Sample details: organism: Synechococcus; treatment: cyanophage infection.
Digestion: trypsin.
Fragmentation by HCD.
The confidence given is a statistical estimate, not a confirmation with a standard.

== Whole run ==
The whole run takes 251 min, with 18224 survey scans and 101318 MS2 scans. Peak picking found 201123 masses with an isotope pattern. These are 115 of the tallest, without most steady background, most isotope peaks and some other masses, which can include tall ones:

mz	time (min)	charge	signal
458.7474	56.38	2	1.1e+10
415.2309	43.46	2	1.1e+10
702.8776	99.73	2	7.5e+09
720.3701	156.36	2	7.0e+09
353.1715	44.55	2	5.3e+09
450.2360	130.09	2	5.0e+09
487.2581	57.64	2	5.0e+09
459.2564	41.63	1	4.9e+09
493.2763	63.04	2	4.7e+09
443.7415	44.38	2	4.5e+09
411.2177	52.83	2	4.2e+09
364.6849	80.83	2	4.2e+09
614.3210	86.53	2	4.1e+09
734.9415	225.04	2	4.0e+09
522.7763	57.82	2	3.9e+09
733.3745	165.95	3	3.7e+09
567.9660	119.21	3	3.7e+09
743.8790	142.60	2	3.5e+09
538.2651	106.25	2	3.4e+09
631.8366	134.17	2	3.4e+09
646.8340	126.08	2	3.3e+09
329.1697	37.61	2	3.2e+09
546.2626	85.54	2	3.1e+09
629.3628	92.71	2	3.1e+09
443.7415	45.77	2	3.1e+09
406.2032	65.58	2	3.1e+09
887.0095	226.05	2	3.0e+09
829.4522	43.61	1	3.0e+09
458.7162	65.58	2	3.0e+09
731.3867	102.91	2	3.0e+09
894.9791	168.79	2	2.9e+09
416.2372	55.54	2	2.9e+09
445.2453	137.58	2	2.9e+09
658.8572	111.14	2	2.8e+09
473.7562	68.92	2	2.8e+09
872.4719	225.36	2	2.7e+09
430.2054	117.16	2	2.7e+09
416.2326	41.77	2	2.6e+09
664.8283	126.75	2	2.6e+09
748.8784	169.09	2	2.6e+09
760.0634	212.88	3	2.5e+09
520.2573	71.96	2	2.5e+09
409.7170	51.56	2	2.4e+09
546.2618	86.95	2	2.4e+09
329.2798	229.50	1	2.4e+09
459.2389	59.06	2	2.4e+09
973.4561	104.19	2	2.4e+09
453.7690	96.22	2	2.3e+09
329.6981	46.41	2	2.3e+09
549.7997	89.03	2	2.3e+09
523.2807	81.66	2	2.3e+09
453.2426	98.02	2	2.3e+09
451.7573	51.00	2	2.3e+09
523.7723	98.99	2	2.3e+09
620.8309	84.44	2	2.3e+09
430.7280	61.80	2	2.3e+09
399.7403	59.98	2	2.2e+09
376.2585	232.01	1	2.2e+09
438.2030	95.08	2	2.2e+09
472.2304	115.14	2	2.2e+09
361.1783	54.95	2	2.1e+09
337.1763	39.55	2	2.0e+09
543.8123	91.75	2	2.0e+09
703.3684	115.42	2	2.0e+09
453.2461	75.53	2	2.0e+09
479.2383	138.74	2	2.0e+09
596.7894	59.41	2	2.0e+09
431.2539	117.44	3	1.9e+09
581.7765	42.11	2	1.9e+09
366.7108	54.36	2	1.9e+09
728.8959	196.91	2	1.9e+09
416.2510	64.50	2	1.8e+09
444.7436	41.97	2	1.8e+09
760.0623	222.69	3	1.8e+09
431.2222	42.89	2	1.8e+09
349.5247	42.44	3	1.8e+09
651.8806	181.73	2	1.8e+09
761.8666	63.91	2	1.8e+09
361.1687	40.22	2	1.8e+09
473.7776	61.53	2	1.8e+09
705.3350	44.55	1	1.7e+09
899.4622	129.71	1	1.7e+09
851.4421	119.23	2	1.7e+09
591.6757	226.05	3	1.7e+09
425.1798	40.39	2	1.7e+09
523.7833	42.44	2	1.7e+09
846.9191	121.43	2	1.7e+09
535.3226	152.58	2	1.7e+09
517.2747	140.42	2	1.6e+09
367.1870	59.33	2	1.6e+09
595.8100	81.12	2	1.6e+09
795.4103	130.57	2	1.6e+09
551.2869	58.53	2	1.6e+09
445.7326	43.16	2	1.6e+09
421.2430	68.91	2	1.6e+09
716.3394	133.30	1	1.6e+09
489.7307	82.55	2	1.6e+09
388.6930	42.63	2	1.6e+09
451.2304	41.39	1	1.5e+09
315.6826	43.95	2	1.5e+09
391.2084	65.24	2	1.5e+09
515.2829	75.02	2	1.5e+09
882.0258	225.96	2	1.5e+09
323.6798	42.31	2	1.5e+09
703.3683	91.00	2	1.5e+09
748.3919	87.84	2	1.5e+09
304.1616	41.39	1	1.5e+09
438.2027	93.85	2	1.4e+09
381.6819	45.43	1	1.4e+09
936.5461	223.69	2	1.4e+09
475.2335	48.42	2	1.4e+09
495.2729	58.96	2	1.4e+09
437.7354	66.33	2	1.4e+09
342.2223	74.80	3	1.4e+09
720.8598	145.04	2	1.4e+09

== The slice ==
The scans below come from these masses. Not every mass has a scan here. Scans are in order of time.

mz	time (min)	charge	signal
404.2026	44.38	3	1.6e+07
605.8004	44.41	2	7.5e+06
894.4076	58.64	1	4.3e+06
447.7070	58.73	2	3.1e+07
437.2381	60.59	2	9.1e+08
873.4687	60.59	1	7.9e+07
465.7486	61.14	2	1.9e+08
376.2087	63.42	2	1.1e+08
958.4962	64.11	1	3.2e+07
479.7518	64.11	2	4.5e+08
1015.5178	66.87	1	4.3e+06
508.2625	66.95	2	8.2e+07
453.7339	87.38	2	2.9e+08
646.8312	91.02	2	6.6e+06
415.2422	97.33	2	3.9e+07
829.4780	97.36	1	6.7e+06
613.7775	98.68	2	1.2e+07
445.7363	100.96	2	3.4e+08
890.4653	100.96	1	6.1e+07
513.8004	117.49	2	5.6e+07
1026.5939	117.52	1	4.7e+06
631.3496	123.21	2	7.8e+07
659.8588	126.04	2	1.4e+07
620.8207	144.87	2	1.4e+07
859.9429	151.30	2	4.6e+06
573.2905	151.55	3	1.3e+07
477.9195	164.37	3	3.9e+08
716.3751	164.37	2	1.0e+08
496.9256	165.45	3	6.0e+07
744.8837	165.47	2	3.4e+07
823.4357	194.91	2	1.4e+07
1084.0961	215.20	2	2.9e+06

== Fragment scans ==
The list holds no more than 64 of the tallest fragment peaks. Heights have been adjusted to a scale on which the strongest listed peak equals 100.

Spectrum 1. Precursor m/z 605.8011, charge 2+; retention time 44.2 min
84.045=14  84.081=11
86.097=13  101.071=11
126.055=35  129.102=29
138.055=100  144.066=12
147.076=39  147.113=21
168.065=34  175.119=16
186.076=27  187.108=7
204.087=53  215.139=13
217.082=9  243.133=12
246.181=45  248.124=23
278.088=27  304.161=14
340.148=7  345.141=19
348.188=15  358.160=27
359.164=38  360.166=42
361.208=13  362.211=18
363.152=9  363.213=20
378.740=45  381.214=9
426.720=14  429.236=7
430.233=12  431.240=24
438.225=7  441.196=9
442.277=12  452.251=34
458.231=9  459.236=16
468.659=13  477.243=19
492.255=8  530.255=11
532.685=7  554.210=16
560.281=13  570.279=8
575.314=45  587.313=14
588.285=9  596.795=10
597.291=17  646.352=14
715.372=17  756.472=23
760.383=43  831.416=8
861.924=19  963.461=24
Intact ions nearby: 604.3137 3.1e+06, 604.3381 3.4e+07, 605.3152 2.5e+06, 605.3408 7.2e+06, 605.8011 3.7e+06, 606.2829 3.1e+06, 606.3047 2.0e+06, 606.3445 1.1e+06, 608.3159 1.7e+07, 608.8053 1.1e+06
Candidate sequences:
- WATHGKPEER - 90%
Fragment annotation: Imm-E-18 at 84.045, Imm-K-17 at 84.081, y1 at 175.119, y2 at 304.161, y7^2 at 426.720, y8^2 at 477.243, y4 at 530.255, precursor-18^2 at 596.795, precursor-17^2 at 597.291, y6 at 715.372, b7-18 at 760.383

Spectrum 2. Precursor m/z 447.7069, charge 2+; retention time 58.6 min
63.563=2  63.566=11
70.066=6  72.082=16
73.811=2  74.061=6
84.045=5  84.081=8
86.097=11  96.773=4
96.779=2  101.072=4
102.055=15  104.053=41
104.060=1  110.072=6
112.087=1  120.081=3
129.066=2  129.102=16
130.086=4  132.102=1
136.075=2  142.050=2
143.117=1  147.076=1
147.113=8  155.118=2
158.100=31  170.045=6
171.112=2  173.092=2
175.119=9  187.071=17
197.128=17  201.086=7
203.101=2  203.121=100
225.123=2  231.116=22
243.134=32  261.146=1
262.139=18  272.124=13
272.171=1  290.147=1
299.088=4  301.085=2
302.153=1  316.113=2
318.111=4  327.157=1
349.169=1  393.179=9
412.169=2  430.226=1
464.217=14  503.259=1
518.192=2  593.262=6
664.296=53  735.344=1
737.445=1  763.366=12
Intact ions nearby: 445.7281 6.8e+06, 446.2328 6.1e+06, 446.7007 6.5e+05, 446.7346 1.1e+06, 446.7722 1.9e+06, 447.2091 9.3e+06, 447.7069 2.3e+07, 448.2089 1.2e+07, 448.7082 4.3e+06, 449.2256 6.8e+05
Candidate sequences:
- MVAEAMDK - 99%
Fragment annotation: Imm-V at 72.082, Imm-E-18 at 84.045, Imm-K-17 at 84.081, Imm-E at 102.055, Imm-M at 104.053, y1-18 at 129.102, y1-17 at 130.086, internal VA-28 at 143.117, y1 at 147.113, internal VA at 171.112, internal AE-28 at 173.092, internal AE at 201.086, a2 at 203.121, b2 at 231.116, y2 at 262.139, internal AEA at 272.124, b3 at 302.153, internal AMD at 318.111, y3 at 393.179, y4 at 464.217, y5 at 593.262, y6 at 664.296, y7 at 763.366

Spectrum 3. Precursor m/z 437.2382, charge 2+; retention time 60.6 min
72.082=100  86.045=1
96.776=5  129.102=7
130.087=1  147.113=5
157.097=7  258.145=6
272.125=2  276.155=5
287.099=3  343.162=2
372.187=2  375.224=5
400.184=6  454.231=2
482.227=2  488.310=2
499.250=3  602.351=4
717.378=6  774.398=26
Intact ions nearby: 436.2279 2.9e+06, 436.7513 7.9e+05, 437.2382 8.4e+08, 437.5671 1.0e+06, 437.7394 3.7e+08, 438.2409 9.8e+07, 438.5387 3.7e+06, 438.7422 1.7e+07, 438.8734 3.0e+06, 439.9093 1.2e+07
Candidate sequences:
- VGDNLVEK - 99%
Fragment annotation: Imm-V at 72.082, a2 at 129.102, y1-17 at 130.087, y1 at 147.113, b2 at 157.097, y2-18 at 258.145, b3 at 272.125, y2 at 276.155, internal GDN at 287.099, internal DNL at 343.162, y3 at 375.224, internal GDNL at 400.184, b5-17 at 482.227, y4 at 488.310, b5 at 499.250, y5 at 602.351, y6 at 717.378, y7 at 774.398

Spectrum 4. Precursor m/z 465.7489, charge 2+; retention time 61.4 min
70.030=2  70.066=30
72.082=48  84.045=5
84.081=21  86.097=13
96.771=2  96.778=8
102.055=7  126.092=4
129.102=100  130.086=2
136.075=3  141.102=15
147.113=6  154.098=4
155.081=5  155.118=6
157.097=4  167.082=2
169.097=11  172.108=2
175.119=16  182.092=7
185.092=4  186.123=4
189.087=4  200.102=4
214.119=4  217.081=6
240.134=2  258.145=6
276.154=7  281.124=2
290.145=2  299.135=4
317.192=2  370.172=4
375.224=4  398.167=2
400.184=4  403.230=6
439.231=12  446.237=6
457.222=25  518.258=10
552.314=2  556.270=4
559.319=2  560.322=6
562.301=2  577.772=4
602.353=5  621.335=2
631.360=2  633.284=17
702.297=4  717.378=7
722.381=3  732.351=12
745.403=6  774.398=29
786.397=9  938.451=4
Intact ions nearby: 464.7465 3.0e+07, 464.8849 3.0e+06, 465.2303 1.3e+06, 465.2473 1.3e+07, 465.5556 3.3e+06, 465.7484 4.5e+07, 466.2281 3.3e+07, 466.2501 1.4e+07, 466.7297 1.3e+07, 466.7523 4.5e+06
Compared with scan 3, this peptide measures about 57.02 Da heavier. Recurring here: that scan's y1, y2, y3, y5, y6 and y7. Moved by the same mass: that scan's b2 to 214.119, b5 to 556.270.
Candidate sequences:
- (cam)-VGDNLVEK - 85%
Fragment annotation: Imm-V at 72.082, Imm-E-18 at 84.045, Imm-K-17 at 84.081, Imm-L/I at 86.097, Imm-E at 102.055, a1 at 129.102, y1-17 at 130.086, y1 at 147.113, b1 at 157.097, a2 at 186.123, b2 at 214.119, y2-18 at 258.145, y2 at 276.154, y3 at 375.224, internal GDNL at 400.184, b5 at 556.270, y5 at 602.353, y6 at 717.378, y7 at 774.398

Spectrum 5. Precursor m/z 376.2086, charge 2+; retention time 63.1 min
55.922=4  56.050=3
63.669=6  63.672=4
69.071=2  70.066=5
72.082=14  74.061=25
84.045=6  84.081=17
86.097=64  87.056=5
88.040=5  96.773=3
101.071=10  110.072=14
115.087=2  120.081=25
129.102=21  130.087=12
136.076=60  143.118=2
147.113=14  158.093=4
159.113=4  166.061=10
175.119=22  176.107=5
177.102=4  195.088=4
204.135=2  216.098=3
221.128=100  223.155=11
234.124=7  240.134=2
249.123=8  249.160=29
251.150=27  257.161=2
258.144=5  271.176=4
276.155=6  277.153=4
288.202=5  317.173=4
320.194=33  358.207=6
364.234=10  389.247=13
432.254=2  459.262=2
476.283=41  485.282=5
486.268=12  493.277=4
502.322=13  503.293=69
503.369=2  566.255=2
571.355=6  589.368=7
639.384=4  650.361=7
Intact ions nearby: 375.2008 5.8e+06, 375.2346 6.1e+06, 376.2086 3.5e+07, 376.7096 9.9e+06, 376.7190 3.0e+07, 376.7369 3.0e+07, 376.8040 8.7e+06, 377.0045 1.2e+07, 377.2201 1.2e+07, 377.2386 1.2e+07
Candidate sequences: no reliable match

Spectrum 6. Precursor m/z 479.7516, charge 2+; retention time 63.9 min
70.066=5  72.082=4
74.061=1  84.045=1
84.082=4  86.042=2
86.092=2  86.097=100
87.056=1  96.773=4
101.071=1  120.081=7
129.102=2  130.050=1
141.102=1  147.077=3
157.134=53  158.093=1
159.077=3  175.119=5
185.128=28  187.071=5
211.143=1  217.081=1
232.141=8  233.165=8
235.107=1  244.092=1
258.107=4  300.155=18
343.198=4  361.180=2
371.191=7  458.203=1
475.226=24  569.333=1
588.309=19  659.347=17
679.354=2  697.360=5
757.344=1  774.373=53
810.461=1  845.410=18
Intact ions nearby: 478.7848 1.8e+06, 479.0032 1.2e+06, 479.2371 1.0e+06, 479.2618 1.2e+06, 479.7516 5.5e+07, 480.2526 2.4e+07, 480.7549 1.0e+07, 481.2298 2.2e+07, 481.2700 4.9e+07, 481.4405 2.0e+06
Candidate sequences:
- LADAINEGR - 99%
Fragment annotation: Imm-E-18 at 84.045, Imm-L/I at 86.097, Imm-N at 87.056, a2 at 157.134, y1-17 at 158.093, internal AD-28 at 159.077, y1 at 175.119, b2 at 185.128, internal AD at 187.071, y2 at 232.141, internal NE at 244.092, internal ADA at 258.107, b3 at 300.155, a4 at 343.198, y3 at 361.180, b4 at 371.191, y4-17 at 458.203, y4 at 475.226, y5 at 588.309, y6 at 659.347, y7-17 at 757.344, y7 at 774.373, y8 at 845.410

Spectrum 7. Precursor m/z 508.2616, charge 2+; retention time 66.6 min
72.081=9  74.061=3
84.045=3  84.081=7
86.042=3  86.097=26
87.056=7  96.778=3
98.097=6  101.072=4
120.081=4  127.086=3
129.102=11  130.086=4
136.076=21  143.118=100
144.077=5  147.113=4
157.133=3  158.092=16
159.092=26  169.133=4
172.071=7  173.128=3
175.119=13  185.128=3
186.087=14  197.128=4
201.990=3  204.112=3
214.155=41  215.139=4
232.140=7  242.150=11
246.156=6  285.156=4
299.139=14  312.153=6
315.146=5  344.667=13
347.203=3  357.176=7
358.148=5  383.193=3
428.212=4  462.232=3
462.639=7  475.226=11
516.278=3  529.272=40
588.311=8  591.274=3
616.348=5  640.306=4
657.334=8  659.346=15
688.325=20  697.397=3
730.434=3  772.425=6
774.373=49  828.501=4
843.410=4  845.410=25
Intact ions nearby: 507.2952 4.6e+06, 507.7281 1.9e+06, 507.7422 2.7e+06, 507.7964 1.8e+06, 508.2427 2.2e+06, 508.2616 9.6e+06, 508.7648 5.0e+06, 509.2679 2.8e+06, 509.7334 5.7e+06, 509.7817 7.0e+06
Compared with scan 6, this peptide measures about 57.02 Da heavier. Recurring here: scan 6's y1, y2, y4, y5, y6, y7 and y8. Shifted by that mass: scan 6's b2 to 242.150, b3 to 357.176, b4 to 428.212.
Candidate sequences:
- (cam)-LADAINEGR - 85%
Fragment annotation: Imm-E-18 at 84.045, Imm-L/I at 86.097, Imm-N at 87.056, a1 at 143.118, internal AI-28 at 157.133, y1-17 at 158.092, y1 at 175.119, internal AI at 185.128, a2 at 214.155, y2 at 232.140, b2 at 242.150, b3 at 357.176, b4 at 428.212, y4 at 475.226, y5 at 588.311, y6 at 659.346, y7 at 774.373, y8 at 845.410

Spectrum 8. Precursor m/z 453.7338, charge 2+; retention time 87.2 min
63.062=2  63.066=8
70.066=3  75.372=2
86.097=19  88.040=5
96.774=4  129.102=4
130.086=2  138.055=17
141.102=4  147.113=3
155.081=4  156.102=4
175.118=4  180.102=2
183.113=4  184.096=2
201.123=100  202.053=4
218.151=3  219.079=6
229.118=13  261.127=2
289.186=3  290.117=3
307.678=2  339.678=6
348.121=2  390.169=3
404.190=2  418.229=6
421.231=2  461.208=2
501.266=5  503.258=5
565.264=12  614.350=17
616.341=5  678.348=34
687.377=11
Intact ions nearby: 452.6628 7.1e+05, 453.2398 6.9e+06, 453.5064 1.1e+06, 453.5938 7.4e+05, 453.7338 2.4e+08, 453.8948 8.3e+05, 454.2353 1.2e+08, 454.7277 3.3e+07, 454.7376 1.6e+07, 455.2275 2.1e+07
Candidate sequences:
- DILM(ox)EAAK - 99%
Fragment annotation: Imm-L/I at 86.097, a1 at 88.040, y1-18 at 129.102, y1-17 at 130.086, y1 at 147.113, a2 at 201.123, y2 at 218.151, b2 at 229.118, internal LM(ox) at 261.127, y3 at 289.186, y6-64^2 at 307.678, y6^2 at 339.678, internal M(ox)EA at 348.121, internal LM(ox)E at 390.169, y4 at 418.229, internal LM(ox)EA at 461.208, y5-64 at 501.266, y5 at 565.264, y6-64 at 614.350, y6 at 678.348

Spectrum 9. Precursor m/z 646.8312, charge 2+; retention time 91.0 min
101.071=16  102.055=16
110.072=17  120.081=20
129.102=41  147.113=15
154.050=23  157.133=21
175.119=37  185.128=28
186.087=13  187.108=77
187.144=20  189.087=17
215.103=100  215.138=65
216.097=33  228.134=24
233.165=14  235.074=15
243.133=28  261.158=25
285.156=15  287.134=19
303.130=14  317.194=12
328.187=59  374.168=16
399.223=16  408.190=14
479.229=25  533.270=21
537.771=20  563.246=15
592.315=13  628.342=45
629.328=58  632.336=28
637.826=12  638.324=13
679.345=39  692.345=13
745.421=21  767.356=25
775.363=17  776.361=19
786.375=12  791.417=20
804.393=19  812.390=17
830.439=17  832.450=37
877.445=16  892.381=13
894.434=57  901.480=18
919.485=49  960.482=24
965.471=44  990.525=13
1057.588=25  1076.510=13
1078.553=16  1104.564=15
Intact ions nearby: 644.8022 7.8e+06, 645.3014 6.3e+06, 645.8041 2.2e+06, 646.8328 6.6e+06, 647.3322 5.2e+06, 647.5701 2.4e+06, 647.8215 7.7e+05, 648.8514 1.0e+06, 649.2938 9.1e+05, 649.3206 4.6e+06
Candidate sequences:
- DVLASQSLAM(ox)NK - 99%
Fragment annotation: Imm-Q at 101.071, y1-18 at 129.102, y1 at 147.113, a2 at 187.108, b2 at 215.103, y2 at 261.158, internal ASQ at 287.134, internal SQS at 303.130, b3 at 328.187, internal ASQS at 374.168, b4 at 399.223, y3 at 408.190, y4 at 479.229, y5 at 592.315, precursor-18^2 at 637.826, precursor-18^2 M+1 at 638.324, y6 at 679.345, y8-64 at 830.439, y8 at 894.434, y9-64 at 901.480, y9 at 965.471, y10 at 1078.553

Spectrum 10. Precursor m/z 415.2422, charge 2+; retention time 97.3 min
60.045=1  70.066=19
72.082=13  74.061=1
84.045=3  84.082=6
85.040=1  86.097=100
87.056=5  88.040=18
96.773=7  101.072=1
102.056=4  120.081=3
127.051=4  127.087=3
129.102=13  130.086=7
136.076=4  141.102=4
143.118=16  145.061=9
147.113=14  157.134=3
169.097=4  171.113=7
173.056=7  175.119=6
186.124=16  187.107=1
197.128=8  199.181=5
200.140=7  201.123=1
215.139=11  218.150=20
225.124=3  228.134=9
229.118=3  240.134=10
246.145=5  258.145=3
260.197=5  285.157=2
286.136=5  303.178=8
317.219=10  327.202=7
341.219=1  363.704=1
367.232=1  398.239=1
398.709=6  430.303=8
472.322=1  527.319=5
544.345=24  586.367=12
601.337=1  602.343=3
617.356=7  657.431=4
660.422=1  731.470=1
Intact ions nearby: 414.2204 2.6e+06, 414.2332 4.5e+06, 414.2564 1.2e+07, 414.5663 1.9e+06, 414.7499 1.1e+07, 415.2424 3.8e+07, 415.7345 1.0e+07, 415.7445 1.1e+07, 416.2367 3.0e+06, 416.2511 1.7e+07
Candidate sequences:
- DGLNLVAK - 99%
Fragment annotation: Imm-V at 72.082, Imm-K-17 at 84.082, Imm-L/I at 86.097, Imm-N at 87.056, a1 at 88.040, y1-18 at 129.102, y1-17 at 130.086, internal GL-28 at 143.118, a2 at 145.061, y1 at 147.113, internal GL at 171.113, b2 at 173.056, y2-18 at 200.140, y2-17 at 201.123, y2 at 218.150, internal LN at 228.134, a3 at 258.145, internal GLN at 285.157, b3 at 286.136, y3 at 317.219, internal NLV at 327.202, internal LNL at 341.219, internal GLNL at 398.239, y4 at 430.303, y5-17 at 527.319, y5 at 544.345, y6 at 657.431

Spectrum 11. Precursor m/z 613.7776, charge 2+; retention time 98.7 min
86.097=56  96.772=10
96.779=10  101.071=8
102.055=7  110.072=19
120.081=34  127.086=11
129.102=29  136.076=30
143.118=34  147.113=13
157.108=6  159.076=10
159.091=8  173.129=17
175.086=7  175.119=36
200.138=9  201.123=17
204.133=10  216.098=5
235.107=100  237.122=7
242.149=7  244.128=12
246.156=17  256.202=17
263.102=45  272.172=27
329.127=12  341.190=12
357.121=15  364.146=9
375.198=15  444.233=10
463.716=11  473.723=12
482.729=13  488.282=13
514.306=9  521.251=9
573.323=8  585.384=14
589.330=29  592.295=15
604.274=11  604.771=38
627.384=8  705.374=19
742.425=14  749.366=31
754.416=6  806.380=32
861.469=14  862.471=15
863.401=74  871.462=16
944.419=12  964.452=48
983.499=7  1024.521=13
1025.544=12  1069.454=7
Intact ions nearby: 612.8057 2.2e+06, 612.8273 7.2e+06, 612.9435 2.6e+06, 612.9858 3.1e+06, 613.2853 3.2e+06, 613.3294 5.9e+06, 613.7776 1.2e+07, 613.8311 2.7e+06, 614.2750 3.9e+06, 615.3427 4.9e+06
Candidate sequences:
- DFTGGC(cam)TIEAR - 99%
Fragment annotation: Imm-L/I at 86.097, Imm-E at 102.055, Imm-F at 120.081, y1-18 at 157.108, internal TG at 159.076, y1 at 175.119, internal TGG at 216.098, a2 at 235.107, y2 at 246.156, b2 at 263.102, b3 at 364.146, y3 at 375.198, y9-18^2 at 473.723, y9^2 at 482.729, y4 at 488.282, y5 at 589.330, precursor-18^2 at 604.771, y6 at 749.366, y7 at 806.380, y8 at 863.401, y9 at 964.452

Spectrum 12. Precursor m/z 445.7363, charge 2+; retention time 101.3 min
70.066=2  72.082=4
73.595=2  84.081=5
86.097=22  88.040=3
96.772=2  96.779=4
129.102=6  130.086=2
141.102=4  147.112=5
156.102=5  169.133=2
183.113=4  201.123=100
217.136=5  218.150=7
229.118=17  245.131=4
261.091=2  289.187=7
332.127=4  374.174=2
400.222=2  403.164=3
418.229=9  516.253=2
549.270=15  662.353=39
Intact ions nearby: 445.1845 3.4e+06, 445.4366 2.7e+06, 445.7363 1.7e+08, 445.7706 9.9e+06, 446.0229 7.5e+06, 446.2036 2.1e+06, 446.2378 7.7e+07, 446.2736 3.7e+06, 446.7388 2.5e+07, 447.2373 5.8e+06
Compared with scan 8, the neutral mass is about 15.99 Da lighter. The peaks in common include scan 8's b2, y1, y2, y3 and y4. Moved by the same mass: scan 8's y5 to 549.270, y6 to 662.353.
Candidate sequences:
- DILMEAAK - 99%
Fragment annotation: Imm-K-17 at 84.081, Imm-L/I at 86.097, a1 at 88.040, y1-18 at 129.102, y1-17 at 130.086, y1 at 147.112, a2 at 201.123, internal LM-28 at 217.136, y2 at 218.150, b2 at 229.118, internal LM at 245.131, internal ME at 261.091, y3 at 289.187, internal MEA at 332.127, internal LME at 374.174, y4-18 at 400.222, internal MEAA at 403.164, y4 at 418.229, y5 at 549.270, y6 at 662.353

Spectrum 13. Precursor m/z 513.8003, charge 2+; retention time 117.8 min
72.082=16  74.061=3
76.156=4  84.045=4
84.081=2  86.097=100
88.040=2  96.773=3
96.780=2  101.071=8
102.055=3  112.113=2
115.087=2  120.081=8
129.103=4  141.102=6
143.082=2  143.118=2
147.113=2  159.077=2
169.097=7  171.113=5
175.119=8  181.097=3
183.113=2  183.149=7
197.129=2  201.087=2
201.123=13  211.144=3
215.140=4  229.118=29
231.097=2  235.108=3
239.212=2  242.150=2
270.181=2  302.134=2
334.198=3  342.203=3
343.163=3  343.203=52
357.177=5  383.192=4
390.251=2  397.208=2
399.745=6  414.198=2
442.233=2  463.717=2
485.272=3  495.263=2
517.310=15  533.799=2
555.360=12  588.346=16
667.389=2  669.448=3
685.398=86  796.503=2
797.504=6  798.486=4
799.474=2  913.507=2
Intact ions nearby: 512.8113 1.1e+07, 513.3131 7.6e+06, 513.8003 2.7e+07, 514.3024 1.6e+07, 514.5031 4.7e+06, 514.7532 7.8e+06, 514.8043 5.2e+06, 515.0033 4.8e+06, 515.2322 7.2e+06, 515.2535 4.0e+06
Candidate sequences:
- LDIPAGTAIR - 99%
Fragment annotation: Imm-T at 74.061, Imm-L/I at 86.097, Imm-D at 88.040, internal PA-28 at 141.102, internal GT at 159.077, internal PA at 169.097, y1 at 175.119, internal IP-28 at 183.149, a2 at 201.123, internal IP at 211.144, b2 at 229.118, y7-18^2 at 334.198, b3 at 342.203, y7^2 at 343.203, internal DIPA at 397.208, y8^2 at 399.745, y5 at 517.310, y6 at 588.346, y7-18 at 667.389, y7 at 685.398, y8 at 798.486, y9 at 913.507

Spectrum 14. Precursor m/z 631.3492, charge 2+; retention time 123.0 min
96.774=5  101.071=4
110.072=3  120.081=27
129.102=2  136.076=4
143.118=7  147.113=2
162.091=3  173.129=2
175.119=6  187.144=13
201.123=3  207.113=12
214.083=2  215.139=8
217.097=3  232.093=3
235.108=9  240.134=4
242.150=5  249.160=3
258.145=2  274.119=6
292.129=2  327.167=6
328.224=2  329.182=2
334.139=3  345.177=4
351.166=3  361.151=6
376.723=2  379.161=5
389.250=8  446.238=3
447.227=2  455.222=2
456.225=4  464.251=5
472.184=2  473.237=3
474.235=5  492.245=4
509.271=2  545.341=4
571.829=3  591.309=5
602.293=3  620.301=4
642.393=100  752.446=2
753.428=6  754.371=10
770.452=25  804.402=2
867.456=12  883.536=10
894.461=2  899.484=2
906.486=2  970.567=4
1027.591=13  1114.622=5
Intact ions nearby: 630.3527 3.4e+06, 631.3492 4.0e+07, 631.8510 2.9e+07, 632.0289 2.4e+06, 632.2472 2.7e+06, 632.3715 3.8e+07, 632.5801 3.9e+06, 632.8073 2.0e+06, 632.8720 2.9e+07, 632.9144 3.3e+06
Candidate sequences:
- FSGSLQPGVTLR - 99%
Fragment annotation: Imm-Q at 101.071, Imm-F at 120.081, internal SL-28 at 173.129, y1 at 175.119, internal TL-28 at 187.144, internal SL at 201.123, a2 at 207.113, internal SGS-18 at 214.083, internal TL at 215.139, b2-18 at 217.097, internal SGS at 232.093, b2 at 235.108, internal GSL-18 at 240.134, internal LQ at 242.150, internal GSL at 258.145, b3-18 at 274.119, b3 at 292.129, internal SLQ at 329.182, internal SGSL at 345.177, a4 at 351.166, b4-18 at 361.151, y7-18^2 at 376.723, b4 at 379.161, y3 at 389.250, a5 at 464.251, b5-18 at 474.235, b5 at 492.245, y5 at 545.341, b6-18 at 602.293, b6 at 620.301, y6 at 642.393, y7-18 at 752.446, y7-17 at 753.428, y7 at 770.452, y8 at 883.536, y9 at 970.567, y10 at 1027.591, y11 at 1114.622

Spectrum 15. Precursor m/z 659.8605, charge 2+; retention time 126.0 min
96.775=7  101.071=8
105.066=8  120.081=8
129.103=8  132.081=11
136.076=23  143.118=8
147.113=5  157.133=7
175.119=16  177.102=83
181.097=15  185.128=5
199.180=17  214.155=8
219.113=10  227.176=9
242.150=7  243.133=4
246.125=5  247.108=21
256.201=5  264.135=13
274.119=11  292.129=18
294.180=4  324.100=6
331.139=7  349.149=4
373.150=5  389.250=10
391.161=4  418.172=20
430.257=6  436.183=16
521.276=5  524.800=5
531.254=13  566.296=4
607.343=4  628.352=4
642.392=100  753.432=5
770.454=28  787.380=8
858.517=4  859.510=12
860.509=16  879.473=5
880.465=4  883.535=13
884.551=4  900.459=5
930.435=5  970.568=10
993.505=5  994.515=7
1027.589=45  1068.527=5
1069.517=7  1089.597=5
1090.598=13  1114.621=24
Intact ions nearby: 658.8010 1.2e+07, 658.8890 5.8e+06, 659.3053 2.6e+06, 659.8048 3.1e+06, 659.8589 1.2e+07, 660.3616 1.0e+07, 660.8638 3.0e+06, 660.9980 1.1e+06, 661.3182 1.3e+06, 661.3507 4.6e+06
Against scan 14, this peptide measures about 57.02 Da heavier. The peaks in common include scan 14's y1, y3, y6, y7, y8, y9, y10 and y11. Shifted by that mass: scan 14's b2 to 292.129, b3 to 349.149, b4 to 436.183.
Candidate sequences:
- (cam)-FSGSLQPGVTLR - 85%
Fragment annotation: Imm-Q at 101.071, Imm-F at 120.081, y1 at 175.119, a1 at 177.102, internal LQ-28 at 214.155, internal LQ at 242.150, a2 at 264.135, b2-18 at 274.119, b2 at 292.129, b3-18 at 331.139, b3 at 349.149, y3 at 389.250, b4-18 at 418.172, b4 at 436.183, b5-18 at 531.254, y6 at 642.392, y7-17 at 753.432, y7 at 770.454, y8 at 883.535, y9 at 970.568, y10 at 1027.589, y11 at 1114.621

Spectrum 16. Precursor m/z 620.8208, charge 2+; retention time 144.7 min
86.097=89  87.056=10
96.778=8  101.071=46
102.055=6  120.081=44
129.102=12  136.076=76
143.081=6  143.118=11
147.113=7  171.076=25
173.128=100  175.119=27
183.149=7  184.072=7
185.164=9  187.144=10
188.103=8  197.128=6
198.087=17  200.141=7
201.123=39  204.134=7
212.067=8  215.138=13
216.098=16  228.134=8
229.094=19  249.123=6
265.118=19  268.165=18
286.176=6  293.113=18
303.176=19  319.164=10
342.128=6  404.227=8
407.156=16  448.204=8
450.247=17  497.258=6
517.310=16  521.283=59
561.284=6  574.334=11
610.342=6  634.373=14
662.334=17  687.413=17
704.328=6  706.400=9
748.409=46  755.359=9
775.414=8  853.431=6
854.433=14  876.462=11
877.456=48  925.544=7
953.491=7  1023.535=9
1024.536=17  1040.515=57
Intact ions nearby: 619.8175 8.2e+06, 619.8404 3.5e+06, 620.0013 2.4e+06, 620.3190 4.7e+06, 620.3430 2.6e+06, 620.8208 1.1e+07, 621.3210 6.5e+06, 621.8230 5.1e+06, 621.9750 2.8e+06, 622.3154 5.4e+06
Candidate sequences:
- SIYENIAFGAR - 99%
Fragment annotation: Imm-L/I at 86.097, Imm-N at 87.056, Imm-E at 102.055, Imm-F at 120.081, Imm-Y at 136.076, a2 at 173.128, y1 at 175.119, internal NI-28 at 200.141, b2 at 201.123, internal NI at 228.134, internal YE-28 at 265.118, internal YE at 293.113, y3 at 303.176, internal YEN at 407.156, y4 at 450.247, y5 at 521.283, y6 at 634.373, y7 at 748.409, y8 at 877.456, y9 at 1040.515

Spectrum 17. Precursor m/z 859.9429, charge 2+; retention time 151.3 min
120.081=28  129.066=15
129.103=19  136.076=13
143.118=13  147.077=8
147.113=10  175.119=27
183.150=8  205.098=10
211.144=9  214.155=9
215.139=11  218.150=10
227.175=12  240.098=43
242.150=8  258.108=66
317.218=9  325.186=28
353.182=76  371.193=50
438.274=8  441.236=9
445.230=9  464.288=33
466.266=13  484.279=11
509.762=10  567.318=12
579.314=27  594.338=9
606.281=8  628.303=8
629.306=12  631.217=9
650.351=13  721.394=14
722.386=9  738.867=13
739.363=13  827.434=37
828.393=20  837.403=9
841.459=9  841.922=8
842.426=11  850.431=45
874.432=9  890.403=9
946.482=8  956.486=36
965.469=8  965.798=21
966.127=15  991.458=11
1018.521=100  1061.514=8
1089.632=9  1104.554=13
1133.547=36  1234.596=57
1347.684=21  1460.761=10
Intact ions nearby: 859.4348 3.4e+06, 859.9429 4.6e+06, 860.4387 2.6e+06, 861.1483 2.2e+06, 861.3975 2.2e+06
Candidate sequences:
- QLGPAFLTFHGAESSR with an M+1 precursor - 50%
Fragment annotation: Imm-F at 120.081, y1 at 175.119, a2 at 214.155, b2 at 242.150, y6 at 606.281, y14^2 at 738.867, y14^2 M+1 at 739.363, precursor-18^2 at 850.431, y8 at 890.403, y9 at 991.458, y10 at 1104.554, y11-17 at 1234.596

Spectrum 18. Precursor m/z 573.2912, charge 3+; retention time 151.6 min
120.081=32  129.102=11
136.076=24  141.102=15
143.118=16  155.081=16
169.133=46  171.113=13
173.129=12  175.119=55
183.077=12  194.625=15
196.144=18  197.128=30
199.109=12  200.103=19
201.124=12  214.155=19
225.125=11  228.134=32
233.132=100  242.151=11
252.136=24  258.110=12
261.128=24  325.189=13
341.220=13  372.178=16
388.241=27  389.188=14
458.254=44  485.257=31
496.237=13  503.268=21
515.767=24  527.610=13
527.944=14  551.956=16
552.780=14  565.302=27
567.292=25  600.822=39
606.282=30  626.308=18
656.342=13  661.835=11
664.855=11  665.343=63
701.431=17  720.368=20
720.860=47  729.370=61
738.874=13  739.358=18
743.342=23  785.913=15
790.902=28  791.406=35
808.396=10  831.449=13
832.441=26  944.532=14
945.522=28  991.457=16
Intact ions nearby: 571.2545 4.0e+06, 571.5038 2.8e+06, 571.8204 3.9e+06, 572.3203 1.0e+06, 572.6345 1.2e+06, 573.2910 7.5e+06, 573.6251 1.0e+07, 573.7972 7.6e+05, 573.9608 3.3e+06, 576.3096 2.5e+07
Candidate sequences:
- QLGPAFLTFHGAESSR - 98%
Fragment annotation: Imm-F at 120.081, y1 at 175.119, a2 at 214.155, b2-17 at 225.125, b2 at 242.151, internal GAE at 258.110, y7^2 at 372.178, y9^2 at 496.237, y10^2 at 552.780, precursor-18^3 at 567.292, y6 at 606.282, y11^2 at 626.308, y12^2 at 661.835, y14^2 at 738.874, y7 at 743.342, y9 at 991.457

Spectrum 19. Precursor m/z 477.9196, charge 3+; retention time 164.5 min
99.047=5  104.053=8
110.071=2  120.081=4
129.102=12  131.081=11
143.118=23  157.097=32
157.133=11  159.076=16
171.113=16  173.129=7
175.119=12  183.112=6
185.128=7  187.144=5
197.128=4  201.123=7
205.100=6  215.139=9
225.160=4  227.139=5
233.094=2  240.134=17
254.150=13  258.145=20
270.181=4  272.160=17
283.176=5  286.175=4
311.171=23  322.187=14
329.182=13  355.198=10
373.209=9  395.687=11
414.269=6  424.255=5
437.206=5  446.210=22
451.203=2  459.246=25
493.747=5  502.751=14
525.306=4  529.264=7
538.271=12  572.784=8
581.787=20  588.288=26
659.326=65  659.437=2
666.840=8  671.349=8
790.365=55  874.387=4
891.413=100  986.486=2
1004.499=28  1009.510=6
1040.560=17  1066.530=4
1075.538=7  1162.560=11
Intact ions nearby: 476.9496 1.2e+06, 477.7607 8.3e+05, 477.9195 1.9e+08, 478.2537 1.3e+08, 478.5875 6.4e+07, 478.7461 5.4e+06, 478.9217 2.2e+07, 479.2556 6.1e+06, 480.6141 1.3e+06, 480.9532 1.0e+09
Candidate sequences:
- VGLSALTMAEHFR - 99%
Fragment annotation: Imm-M at 104.053, Imm-H at 110.071, Imm-F at 120.081, a2 at 129.102, internal SA-28 at 131.081, internal GL-28 at 143.118, b2 at 157.097, internal AL-28 at 157.133, internal SA at 159.076, internal GL at 171.113, internal LS-28 at 173.129, y1 at 175.119, internal LS-18 at 183.112, internal AL at 185.128, internal LT-28 at 187.144, internal LT-18 at 197.128, internal LS at 201.123, internal TM-28 at 205.100, internal LT at 215.139, internal TM at 233.094, internal GLS-18 at 240.134, internal LSA-18 at 254.150, internal GLS at 258.145, b3 at 270.181, internal LSA at 272.160, internal ALT at 286.175, y2 at 322.187, internal GLSA at 329.182, internal SALT at 373.209, y6^2 at 395.687, y7-18^2 at 437.206, y7^2 at 446.210, y3 at 459.246, y8-18^2 at 493.747, y8^2 at 502.751, y9-18^2 at 529.264, y9^2 at 538.271, y10-18^2 at 572.784, y10^2 at 581.787, y4 at 588.288, y5 at 659.326, y12^2 at 666.840, y6 at 790.365, y7-17 at 874.387, y7 at 891.413, y8-18 at 986.486, y8 at 1004.499, y9 at 1075.538, y10 at 1162.560

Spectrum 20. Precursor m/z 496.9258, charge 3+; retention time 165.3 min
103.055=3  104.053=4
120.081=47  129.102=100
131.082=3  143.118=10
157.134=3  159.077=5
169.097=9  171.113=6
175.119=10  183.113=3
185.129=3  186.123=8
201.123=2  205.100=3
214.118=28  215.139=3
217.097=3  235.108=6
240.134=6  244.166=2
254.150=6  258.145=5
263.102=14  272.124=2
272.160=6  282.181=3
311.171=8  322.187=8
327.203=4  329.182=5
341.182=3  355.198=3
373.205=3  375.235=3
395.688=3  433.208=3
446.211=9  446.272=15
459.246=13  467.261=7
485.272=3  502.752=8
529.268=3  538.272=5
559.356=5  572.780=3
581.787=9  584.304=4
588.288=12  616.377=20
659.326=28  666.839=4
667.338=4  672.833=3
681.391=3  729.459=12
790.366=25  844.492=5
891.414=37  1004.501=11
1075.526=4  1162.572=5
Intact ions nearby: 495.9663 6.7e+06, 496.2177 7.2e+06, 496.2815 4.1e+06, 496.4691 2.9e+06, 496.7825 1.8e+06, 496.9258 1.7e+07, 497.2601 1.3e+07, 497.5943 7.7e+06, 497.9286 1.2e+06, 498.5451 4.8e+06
Relative to scan 19, this peptide measures about 57.02 Da heavier. Recurring here: that scan's y7^2, y8, y8^2, y9, y9^2, y10, y10^2 and y12^2. Shifted by that mass: that scan's b2 to 214.118, b3 to 327.203.
Candidate sequences:
- (cam)-VGLSALTMAEHFR - 85%
Fragment annotation: Imm-M at 104.053, Imm-F at 120.081, a1 at 129.102, internal SA-28 at 131.082, internal GL-28 at 143.118, internal AL-28 at 157.134, internal SA at 159.077, internal GL at 171.113, y1 at 175.119, internal LS-18 at 183.113, internal AL at 185.129, a2 at 186.123, internal LS at 201.123, b2 at 214.118, internal LT at 215.139, internal GLS-18 at 240.134, internal LSA-18 at 254.150, internal GLS at 258.145, internal LSA at 272.160, y2 at 322.187, b3 at 327.203, internal GLSA at 329.182, internal SALT at 373.205, y6^2 at 395.688, y7^2 at 446.211, y3 at 459.246, b5-18 at 467.261, b5 at 485.272, y8^2 at 502.752, y9-18^2 at 529.268, y9^2 at 538.272, y10-18^2 at 572.780, y10^2 at 581.787, y4 at 588.288, y5 at 659.326, y12^2 at 666.839, y12^2 M+1 at 667.338, b7-18 at 681.391, y6 at 790.366, y7 at 891.414, y8 at 1004.501, y9 at 1075.526, y10 at 1162.572

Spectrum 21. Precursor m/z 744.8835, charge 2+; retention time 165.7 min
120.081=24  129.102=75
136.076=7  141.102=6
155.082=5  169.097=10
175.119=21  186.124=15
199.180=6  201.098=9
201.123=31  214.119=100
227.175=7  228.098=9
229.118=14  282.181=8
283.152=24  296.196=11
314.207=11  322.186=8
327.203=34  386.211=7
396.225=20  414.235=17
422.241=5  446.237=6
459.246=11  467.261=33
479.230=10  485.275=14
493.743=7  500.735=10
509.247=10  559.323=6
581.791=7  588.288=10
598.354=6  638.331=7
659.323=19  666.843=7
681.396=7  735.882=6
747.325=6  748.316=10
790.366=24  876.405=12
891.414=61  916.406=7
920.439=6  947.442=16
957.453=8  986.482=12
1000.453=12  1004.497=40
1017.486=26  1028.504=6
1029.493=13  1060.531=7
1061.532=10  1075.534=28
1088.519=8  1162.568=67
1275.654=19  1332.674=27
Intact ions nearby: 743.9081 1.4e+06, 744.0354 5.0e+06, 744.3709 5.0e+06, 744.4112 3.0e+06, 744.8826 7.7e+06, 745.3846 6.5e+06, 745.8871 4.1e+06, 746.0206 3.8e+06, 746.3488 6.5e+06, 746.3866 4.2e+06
The same neutral mass as scan 20, in a different charge state and at about the same time. The peaks in common include that scan's y5, y6, y7, y8, y9, y10, y10^2 and y12^2.
Candidate sequences:
- (cam)-VGLSALTMAEHFR - 90%
Fragment annotation: Imm-F at 120.081, a1 at 129.102, y1 at 175.119, a2 at 186.124, internal LS at 201.123, b2 at 214.119, y2 at 322.186, b3 at 327.203, b4-18 at 396.225, b4 at 414.235, y3 at 459.246, b5-18 at 467.261, b5 at 485.275, y8-18^2 at 493.743, y10^2 at 581.791, y4 at 588.288, b6 at 598.354, y11^2 at 638.331, y5 at 659.323, y12^2 at 666.843, b7-18 at 681.396, precursor-18^2 at 735.882, y6 at 790.366, y7 at 891.414, y8-18 at 986.482, y8 at 1004.497, y9 at 1075.534, y10 at 1162.568, y11 at 1275.654, y12 at 1332.674

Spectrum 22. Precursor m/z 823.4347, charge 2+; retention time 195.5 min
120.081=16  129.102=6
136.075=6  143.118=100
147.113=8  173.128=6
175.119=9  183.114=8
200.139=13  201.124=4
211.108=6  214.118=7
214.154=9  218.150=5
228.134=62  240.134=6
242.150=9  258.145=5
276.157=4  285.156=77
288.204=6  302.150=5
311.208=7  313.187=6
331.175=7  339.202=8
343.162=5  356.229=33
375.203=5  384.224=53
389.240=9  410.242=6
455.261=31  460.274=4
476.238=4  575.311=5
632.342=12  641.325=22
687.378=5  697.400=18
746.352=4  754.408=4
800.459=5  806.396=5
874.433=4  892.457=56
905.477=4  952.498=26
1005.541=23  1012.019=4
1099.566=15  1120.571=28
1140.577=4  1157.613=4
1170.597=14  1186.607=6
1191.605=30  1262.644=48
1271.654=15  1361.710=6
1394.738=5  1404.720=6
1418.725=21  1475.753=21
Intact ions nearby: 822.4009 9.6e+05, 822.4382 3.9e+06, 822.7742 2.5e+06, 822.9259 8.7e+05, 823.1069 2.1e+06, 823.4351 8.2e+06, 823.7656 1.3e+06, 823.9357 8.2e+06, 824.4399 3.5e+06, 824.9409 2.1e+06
Candidate sequences:
- (cam)-IGGVAADLPYGWLEK - 90%
Fragment annotation: y1-18 at 129.102, Imm-Y at 136.075, a1 at 143.118, y1 at 147.113, a2 at 200.139, internal GGV at 214.118, b2 at 228.134, internal VAA at 242.150, y2-18 at 258.145, y2 at 276.157, b3 at 285.156, a4 at 356.229, b4 at 384.224, y3 at 389.240, b5 at 455.261, y5 at 632.342, b7 at 641.325, internal PYGWLE at 746.352, b8 at 754.408, y7 at 892.457, y8 at 1005.541, y9 at 1120.571, y10 at 1191.605, y11 at 1262.644, y12 at 1361.710, y13 at 1418.725, y14 at 1475.753

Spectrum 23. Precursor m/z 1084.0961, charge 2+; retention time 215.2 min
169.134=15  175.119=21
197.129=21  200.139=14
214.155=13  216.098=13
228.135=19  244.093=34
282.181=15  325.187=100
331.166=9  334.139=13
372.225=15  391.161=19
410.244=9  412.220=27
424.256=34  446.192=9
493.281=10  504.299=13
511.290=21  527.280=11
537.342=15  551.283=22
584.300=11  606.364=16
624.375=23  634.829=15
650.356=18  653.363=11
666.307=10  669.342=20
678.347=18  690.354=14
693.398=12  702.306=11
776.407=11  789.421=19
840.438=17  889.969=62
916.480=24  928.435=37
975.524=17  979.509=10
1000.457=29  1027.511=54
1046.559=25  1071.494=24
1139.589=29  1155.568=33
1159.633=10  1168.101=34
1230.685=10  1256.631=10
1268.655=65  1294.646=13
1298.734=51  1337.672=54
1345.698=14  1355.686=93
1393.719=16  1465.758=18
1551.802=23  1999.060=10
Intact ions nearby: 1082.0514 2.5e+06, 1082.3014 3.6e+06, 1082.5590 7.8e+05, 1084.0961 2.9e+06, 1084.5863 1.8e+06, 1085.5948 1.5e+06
Candidate sequences:
- VPPEQVDYVQLSPVQVISVA - 80%
- PVPEQVDYVQLSPVQVISVA - 5%
The order of two neighbouring residues is in doubt.
Fragment annotation under the best match: a2 at 169.134, b2 at 197.129, internal PVQ at 325.187, internal SPVQ at 412.220, internal PVQV at 424.256, internal PVQVI at 537.342, b5 at 551.283, internal PVQVIS at 624.375, b6 at 650.356, internal PPEQVD at 666.307, b8 at 928.435, b9 at 1027.511, b10 at 1155.568, b11 at 1268.655, b12-18 at 1337.672, b12 at 1355.686, b14 at 1551.802

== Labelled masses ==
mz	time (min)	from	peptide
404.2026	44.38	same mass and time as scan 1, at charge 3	WATHGKPEER
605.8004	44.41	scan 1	WATHGKPEER
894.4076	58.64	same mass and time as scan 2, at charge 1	MVAEAMDK
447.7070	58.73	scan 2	MVAEAMDK
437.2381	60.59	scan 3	VGDNLVEK
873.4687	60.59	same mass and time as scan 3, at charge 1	VGDNLVEK
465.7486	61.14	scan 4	(cam)-VGDNLVEK
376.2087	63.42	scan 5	unassigned
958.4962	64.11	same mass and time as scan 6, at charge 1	LADAINEGR
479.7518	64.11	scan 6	LADAINEGR
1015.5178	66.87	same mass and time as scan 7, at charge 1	(cam)-LADAINEGR
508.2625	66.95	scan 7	(cam)-LADAINEGR
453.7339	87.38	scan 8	DILM(ox)EAAK
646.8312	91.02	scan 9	DVLASQSLAM(ox)NK
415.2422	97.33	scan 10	DGLNLVAK
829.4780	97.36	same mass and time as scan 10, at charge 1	DGLNLVAK
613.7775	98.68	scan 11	DFTGGC(cam)TIEAR
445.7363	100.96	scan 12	DILMEAAK
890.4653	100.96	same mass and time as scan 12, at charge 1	DILMEAAK
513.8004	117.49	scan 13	LDIPAGTAIR
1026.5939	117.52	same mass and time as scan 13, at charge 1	LDIPAGTAIR
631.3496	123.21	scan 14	FSGSLQPGVTLR
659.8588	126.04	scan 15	(cam)-FSGSLQPGVTLR
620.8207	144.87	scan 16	SIYENIAFGAR
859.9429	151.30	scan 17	QLGPAFLTFHGAESSR with an M+1 precursor (uncertain)
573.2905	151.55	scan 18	QLGPAFLTFHGAESSR
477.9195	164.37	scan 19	VGLSALTMAEHFR
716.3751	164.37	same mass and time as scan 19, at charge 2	VGLSALTMAEHFR
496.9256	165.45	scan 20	(cam)-VGLSALTMAEHFR
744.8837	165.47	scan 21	(cam)-VGLSALTMAEHFR
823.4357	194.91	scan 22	(cam)-IGGVAADLPYGWLEK
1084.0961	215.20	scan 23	VPPEQVDYVQLSPVQVISVA (uncertain)